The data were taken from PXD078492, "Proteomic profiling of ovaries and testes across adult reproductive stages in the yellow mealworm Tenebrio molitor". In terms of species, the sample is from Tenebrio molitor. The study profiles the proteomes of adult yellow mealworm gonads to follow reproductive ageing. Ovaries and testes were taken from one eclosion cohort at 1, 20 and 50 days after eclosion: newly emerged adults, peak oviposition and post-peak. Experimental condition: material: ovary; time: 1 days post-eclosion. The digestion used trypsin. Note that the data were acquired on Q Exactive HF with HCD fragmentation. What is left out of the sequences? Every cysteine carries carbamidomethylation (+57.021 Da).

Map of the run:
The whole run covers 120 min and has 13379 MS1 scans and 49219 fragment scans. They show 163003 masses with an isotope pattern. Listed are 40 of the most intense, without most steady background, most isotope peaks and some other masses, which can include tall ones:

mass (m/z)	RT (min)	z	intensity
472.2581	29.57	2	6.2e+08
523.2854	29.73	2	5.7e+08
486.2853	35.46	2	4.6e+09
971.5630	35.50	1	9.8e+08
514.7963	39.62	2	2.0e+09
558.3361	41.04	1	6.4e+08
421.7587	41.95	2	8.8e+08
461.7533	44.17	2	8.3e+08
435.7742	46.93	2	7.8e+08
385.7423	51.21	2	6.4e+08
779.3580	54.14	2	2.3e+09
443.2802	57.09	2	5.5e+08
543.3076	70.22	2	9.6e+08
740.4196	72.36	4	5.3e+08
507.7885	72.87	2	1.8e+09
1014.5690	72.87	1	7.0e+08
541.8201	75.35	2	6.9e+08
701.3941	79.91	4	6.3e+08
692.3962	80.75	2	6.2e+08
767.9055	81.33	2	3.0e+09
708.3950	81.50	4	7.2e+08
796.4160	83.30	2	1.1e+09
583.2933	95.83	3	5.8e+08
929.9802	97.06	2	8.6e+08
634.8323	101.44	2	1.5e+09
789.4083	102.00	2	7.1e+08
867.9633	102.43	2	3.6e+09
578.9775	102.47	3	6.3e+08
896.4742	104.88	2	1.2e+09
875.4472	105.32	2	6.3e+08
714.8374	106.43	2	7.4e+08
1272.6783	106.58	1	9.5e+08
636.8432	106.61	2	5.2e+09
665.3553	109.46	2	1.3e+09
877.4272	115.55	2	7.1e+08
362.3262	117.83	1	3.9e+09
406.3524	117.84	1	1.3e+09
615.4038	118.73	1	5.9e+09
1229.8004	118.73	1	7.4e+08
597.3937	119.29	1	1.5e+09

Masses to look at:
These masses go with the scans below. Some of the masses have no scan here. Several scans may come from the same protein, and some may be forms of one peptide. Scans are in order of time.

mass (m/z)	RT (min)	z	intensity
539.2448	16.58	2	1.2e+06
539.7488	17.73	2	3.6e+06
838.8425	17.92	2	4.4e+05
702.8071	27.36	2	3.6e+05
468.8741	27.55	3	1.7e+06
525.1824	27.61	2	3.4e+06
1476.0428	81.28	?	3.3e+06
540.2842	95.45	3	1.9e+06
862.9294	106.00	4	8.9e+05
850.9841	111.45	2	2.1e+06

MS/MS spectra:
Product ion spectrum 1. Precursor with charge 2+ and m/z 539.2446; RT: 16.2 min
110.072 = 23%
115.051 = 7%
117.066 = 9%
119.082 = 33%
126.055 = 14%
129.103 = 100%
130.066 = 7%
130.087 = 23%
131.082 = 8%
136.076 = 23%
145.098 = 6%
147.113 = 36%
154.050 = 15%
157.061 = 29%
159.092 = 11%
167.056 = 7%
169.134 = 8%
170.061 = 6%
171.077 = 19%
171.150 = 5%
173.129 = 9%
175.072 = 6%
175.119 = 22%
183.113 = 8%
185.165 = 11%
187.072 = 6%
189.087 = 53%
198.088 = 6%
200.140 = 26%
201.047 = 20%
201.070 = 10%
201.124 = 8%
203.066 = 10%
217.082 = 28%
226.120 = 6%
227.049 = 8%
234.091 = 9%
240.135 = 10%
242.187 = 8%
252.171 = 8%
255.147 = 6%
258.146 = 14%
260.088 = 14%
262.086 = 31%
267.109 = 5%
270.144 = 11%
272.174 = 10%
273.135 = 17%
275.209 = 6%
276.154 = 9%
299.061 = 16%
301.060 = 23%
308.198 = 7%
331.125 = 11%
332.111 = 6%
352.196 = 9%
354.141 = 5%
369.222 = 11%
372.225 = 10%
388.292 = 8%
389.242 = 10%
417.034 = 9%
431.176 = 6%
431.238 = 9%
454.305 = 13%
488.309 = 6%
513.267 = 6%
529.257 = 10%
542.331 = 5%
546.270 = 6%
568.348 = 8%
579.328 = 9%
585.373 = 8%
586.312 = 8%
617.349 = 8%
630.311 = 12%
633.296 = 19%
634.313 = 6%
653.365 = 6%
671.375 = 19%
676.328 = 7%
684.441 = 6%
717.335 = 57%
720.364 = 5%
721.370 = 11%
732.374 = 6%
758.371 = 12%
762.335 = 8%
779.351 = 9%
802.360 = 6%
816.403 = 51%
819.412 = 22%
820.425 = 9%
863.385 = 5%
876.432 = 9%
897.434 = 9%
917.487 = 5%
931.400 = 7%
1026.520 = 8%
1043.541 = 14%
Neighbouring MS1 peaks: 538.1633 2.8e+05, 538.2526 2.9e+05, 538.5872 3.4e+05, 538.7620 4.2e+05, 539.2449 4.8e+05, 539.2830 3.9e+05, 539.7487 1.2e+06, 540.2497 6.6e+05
Sequences that fit:
1) TCVSTCPPR | 99%
Fragment annotation: 175.119 [y1] | 234.091 [a2] | 255.147 [y2-17] | 262.086 [b2] | 272.174 [y2] | 352.196 [y3-17] | 369.222 [y3] | 529.257 [y4] | 717.335 [y6] | 816.403 [y7]

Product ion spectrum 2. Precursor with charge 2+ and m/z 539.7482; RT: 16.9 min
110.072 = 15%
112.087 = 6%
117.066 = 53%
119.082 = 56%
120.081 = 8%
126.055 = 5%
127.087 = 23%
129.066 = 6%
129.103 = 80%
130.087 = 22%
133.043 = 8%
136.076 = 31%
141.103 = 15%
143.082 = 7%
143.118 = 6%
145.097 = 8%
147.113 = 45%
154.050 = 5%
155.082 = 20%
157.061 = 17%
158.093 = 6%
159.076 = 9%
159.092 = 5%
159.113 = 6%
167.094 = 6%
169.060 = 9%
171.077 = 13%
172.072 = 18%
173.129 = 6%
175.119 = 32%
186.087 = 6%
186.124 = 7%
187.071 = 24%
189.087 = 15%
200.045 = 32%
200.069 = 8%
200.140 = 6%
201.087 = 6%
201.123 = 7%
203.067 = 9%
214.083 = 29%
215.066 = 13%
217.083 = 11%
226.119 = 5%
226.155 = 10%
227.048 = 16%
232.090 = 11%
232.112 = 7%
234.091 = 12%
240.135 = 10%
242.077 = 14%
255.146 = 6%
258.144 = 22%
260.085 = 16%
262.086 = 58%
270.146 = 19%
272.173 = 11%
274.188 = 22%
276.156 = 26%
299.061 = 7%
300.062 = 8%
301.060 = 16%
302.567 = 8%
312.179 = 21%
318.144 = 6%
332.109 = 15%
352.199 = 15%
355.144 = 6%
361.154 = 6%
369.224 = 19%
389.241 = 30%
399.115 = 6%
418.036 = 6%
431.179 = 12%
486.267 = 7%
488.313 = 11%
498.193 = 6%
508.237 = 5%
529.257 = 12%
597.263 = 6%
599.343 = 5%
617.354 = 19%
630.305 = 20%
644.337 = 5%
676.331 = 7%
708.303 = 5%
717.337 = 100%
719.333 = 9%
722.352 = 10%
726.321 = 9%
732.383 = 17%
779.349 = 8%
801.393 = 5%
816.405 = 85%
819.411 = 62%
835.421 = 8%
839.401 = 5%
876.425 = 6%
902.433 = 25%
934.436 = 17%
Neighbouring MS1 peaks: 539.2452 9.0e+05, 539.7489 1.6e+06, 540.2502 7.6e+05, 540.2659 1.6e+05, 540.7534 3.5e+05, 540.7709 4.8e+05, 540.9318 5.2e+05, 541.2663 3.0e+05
Sequences that fit:
1) TCVSTCPPR via the M+1 peak | 99%
Fragment annotation: 112.087 [R-17 immonium] | 133.043 [C(cam) immonium] | 158.093 [y1-17] | 175.119 [y1] | 234.091 [a2] | 255.146 [y2-17] | 262.086 [b2] | 272.173 [y2] | 352.199 [y3-17] | 355.144 [int CPP] | 361.154 [b3] | 369.224 [y3] | 529.257 [y4] | 630.305 [y5] | 717.337 [y6] | 816.405 [y7]

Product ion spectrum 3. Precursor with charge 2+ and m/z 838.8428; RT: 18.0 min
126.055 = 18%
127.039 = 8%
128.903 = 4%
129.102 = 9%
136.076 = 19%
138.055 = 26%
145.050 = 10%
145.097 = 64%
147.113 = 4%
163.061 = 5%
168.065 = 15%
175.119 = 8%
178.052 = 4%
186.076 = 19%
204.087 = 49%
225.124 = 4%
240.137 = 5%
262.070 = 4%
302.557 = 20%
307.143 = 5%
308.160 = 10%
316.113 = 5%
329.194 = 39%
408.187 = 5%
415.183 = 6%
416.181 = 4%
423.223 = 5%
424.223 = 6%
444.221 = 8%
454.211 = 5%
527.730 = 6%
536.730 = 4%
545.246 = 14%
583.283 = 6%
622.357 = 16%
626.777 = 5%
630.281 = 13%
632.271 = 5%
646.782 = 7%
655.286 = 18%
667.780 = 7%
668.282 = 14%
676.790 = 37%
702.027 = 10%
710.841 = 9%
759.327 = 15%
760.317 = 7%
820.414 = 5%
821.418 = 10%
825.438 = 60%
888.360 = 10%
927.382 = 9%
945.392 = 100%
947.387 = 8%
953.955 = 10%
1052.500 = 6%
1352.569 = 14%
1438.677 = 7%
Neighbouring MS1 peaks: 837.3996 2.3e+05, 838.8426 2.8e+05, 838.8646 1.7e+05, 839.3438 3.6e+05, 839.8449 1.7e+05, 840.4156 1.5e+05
Sequences that fit: unknown

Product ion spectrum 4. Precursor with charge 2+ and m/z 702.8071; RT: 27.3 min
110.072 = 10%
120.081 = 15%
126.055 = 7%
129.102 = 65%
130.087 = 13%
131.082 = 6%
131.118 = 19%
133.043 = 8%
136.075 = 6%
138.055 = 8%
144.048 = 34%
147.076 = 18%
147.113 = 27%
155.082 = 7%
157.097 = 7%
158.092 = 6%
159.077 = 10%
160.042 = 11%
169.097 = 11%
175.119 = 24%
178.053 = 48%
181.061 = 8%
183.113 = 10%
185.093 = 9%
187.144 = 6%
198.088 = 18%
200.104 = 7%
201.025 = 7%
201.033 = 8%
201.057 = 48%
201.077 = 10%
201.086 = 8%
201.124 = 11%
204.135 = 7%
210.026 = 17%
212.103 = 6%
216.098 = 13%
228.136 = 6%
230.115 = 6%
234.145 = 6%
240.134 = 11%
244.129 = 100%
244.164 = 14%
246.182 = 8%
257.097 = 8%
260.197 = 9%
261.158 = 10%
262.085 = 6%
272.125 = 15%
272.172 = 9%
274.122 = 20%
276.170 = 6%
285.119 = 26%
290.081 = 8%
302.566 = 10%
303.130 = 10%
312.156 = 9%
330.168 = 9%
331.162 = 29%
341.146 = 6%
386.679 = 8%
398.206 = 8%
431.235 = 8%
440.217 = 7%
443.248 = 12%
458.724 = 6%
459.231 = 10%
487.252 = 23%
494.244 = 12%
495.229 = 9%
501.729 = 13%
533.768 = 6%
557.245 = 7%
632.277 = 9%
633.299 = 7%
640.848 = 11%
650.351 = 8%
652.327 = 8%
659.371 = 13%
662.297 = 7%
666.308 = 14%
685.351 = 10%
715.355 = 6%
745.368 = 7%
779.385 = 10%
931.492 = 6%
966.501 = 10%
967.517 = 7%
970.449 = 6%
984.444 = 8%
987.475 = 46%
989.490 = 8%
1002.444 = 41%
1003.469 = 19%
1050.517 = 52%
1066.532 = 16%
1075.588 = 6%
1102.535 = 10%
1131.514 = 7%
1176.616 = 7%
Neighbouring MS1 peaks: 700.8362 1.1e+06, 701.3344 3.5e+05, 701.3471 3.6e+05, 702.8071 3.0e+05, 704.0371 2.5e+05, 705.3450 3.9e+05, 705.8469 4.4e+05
Sequences that fit:
1) LCEPCLHTCSK | 90%
Fragment annotation: 110.072 [H immonium] | 129.102 [y1-18] | 130.087 [y1-17] | 133.043 [C(cam) immonium] | 147.113 [y1] | 234.145 [y2] | 274.122 [b2] | 495.229 [y4] | 501.729 [y8^2+] | 557.245 [y9-18^2+] | 632.277 [y5] | 745.368 [y6] | 984.444 [y8-18] | 1002.444 [y8]

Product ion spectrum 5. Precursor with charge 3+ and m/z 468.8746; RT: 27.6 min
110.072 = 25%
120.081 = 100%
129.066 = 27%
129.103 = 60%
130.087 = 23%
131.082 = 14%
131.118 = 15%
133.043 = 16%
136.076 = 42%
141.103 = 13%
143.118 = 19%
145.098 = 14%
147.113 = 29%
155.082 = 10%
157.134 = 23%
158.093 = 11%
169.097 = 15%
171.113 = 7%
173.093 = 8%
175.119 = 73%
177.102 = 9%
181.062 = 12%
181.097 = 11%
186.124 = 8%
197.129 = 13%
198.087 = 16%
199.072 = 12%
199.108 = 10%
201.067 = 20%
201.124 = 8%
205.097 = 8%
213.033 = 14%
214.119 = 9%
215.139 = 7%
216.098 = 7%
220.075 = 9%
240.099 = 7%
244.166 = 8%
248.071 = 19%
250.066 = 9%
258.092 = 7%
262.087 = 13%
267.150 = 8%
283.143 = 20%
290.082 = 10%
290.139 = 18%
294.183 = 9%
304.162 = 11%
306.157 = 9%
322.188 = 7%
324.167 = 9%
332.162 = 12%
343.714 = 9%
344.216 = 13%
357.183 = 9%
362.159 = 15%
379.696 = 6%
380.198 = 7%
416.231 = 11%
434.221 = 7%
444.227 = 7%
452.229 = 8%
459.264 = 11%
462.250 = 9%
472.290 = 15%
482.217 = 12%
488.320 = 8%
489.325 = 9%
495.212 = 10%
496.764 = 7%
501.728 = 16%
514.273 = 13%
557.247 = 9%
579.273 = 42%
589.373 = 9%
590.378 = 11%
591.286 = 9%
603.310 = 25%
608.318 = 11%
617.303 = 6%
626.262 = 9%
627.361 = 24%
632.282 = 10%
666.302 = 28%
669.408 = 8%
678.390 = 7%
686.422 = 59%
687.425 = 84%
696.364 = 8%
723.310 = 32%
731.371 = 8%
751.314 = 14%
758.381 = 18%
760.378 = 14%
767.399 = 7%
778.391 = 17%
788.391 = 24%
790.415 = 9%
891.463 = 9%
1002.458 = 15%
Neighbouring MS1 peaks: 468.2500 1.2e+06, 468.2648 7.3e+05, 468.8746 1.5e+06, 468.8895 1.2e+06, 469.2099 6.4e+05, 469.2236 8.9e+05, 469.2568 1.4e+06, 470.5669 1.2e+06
The same neutral mass as scan 4, at another charge and at about the same time. The peaks in common include scan 4's y1, y5, y8 and y8^2+.
Sequences that fit:
1) LCEPCLHTCSK | 85%
Fragment annotation: 110.072 [H immonium] | 129.103 [y1-18] | 130.087 [y1-17] | 133.043 [C(cam) immonium] | 147.113 [y1] | 501.728 [y8^2+] | 557.247 [y9-18^2+] | 632.282 [y5] | 1002.458 [y8]

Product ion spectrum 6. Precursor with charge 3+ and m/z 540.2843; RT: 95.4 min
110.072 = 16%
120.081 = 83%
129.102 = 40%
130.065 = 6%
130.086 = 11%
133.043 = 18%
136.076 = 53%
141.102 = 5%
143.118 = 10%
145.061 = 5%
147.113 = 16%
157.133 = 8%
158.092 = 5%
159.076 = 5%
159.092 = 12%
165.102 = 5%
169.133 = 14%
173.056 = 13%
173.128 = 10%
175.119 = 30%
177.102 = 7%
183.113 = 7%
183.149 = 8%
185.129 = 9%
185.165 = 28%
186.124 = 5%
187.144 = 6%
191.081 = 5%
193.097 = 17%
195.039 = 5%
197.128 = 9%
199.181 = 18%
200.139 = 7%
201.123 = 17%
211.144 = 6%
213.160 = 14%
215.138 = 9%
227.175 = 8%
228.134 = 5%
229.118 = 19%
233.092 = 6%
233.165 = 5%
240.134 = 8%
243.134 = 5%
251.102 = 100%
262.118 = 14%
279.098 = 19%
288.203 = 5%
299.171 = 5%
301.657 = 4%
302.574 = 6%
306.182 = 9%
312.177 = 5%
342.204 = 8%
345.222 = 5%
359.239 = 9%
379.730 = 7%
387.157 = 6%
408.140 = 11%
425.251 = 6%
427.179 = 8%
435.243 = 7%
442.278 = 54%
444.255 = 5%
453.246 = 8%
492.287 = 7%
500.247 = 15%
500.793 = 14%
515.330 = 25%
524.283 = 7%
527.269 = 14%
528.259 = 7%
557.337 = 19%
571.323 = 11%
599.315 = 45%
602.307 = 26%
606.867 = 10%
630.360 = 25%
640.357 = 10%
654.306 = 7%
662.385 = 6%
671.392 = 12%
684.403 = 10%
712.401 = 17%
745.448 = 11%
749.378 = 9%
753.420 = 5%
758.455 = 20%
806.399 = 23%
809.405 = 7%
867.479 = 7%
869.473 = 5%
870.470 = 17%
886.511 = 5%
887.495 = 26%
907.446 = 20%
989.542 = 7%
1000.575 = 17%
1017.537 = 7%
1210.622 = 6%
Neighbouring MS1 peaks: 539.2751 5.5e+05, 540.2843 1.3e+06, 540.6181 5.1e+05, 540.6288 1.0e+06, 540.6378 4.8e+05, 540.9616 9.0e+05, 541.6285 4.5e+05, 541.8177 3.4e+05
Sequences that fit:
1) DRDIVITGFCPLGR | 99%
Fragment annotation: 120.081 [F immonium] | 133.043 [C(cam) immonium] | 158.092 [y1-17] | 175.119 [y1] | 301.657 [y5^2+] | 345.222 [y3] | 425.251 [y4-17] | 442.278 [y4] | 500.247 [b4] | 571.323 [a5] | 599.315 [b5] | 602.307 [y5] | 684.403 [a6] | 712.401 [b6] | 749.378 [y6] | 806.399 [y7] | 870.470 [b8] | 907.446 [y8] | 989.542 [a9] | 1017.537 [b9]

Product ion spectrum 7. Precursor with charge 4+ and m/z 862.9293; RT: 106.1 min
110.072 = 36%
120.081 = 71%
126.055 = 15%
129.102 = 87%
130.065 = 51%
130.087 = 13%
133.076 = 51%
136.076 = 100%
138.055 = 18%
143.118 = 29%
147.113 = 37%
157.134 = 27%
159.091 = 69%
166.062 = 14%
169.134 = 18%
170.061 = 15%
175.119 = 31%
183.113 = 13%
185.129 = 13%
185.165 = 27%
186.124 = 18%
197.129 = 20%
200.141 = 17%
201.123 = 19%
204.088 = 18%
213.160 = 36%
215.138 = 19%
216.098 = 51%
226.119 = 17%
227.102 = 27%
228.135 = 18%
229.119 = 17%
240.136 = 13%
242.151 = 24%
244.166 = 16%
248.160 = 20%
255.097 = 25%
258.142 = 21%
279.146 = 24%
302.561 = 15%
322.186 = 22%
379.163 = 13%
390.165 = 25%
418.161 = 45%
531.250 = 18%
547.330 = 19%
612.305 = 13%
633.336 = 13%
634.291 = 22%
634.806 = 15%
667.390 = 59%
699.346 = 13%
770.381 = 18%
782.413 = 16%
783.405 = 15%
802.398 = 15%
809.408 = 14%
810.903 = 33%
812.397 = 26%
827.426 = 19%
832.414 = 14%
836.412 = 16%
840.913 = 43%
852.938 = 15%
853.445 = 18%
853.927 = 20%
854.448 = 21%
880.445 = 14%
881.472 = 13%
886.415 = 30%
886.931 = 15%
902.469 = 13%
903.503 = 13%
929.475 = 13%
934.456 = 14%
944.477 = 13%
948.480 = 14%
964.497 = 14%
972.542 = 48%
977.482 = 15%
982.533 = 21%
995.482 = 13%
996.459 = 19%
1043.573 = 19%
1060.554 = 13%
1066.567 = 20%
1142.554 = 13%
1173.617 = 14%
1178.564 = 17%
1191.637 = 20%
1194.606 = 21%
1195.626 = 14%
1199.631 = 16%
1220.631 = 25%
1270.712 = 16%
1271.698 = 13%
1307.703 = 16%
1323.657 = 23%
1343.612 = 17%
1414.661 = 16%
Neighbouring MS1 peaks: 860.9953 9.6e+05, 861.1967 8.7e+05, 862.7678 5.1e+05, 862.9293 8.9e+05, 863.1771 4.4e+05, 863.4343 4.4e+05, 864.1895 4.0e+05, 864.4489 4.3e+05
Sequences that fit:
1) ALGLNPEHIDIYSASWGPEDDGKTVDGPGPLAR via the M+1 peak | 90%
Fragment annotation: 110.072 [H immonium] | 136.076 [Y immonium] | 157.134 [a2] | 159.091 [W immonium] | 175.119 [y1] | 185.129 [b2] | 242.151 [b3] | 633.336 [y13-17^2+] | 667.390 [y7] | 699.346 [y14^2+] | 782.413 [y8] | 812.397 [y16^2+] | 832.414 [y17-17^2+] | 840.913 [y17^2+] | 881.472 [y9] | 977.482 [y19^2+] | 982.533 [y10] | 1060.554 [b10] | 1173.617 [b11]

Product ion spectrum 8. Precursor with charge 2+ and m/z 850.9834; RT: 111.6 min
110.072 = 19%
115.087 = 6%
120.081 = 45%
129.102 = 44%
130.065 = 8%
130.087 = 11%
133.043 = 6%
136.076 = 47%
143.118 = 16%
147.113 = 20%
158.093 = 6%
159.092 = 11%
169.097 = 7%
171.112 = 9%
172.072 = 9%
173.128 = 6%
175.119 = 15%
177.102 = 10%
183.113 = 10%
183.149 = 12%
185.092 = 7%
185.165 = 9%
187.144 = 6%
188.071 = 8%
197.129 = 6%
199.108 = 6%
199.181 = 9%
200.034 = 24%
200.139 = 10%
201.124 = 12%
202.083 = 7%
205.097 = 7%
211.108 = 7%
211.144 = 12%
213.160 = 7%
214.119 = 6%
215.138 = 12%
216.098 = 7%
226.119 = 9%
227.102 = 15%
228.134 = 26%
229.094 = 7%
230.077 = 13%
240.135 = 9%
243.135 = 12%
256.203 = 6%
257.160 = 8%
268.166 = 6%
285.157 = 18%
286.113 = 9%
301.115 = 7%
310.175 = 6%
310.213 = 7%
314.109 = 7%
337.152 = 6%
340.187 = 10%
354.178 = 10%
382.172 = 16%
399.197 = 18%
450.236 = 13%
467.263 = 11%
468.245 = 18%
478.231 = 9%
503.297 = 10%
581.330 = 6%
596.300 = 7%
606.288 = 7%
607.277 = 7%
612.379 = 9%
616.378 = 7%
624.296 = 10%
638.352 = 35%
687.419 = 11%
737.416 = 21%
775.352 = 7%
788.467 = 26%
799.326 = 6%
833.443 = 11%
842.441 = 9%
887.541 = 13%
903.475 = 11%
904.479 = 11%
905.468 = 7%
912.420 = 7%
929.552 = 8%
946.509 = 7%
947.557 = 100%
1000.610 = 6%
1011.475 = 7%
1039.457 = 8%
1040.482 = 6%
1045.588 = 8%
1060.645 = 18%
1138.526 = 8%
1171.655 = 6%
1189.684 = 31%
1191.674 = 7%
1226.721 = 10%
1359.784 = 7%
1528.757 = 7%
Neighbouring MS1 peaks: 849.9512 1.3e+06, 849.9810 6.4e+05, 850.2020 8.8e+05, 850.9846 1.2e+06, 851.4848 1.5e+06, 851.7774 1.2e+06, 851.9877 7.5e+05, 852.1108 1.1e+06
Sequences that fit:
1) LNNGIEIPIVGLGTYK | 99%
Fragment annotation: 129.102 [y1-18] | 130.087 [y1-17] | 136.076 [Y immonium] | 147.113 [y1] | 200.139 [a2] | 211.108 [b2-17] | 228.134 [b2] | 285.157 [int NGI] | 286.113 [int NNG] | 310.175 [y2] | 310.213 [int PIV] | 340.187 [int EIP] | 382.172 [b4-17] | 399.197 [b4] | 450.236 [y4-18] | 468.245 [y4] | 581.330 [y5] | 624.296 [b6-17] | 638.352 [y6] | 737.416 [y7] | 833.443 [b8-18] | 929.552 [y9-18] | 947.557 [y9] | 1060.645 [y10] | 1189.684 [y11] | 1359.784 [y13]

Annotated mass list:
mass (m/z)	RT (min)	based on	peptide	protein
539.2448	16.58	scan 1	TCVSTCPPR	Furin-like protease 2 (A0A8J6HFZ4)
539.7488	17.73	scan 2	TCVSTCPPR via the M+1 peak	Furin-like protease 2 (A0A8J6HFZ4)
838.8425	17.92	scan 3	unlabelled	-
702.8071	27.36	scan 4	LCEPCLHTCSK	Furin-like protease 2 (A0A8J6HFZ4)
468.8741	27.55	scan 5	LCEPCLHTCSK	Furin-like protease 2 (A0A8J6HFZ4)
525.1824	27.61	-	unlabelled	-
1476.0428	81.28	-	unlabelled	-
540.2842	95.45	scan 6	DRDIVITGFCPLGR	NADP-dependent oxidoreductase domain-containing protein (A0A8J6H7W9)
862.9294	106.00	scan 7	ALGLNPEHIDIYSASWGPEDDGKTVDGPGPLAR via the M+1 peak	Furin-like protease 2 (A0A8J6HFZ4)
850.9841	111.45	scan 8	LNNGIEIPIVGLGTYK	NADP-dependent oxidoreductase domain-containing protein (A0A8J6H7W9)

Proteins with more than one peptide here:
- Scans 1, 2, 4, 5 and 7: 3 peptides of Furin-like protease 2 (GEV33_009105, A0A8J6HFZ4). These scans cover residues 217-249, 689-697 and 950-960 of its 1372 residues.
- Scans 6 and 8: 2 peptides of NADP-dependent oxidoreductase domain-containing protein (GEV33_013307, A0A8J6H7W9). These scans cover residues 27-42 and 217-230 of its 331 residues.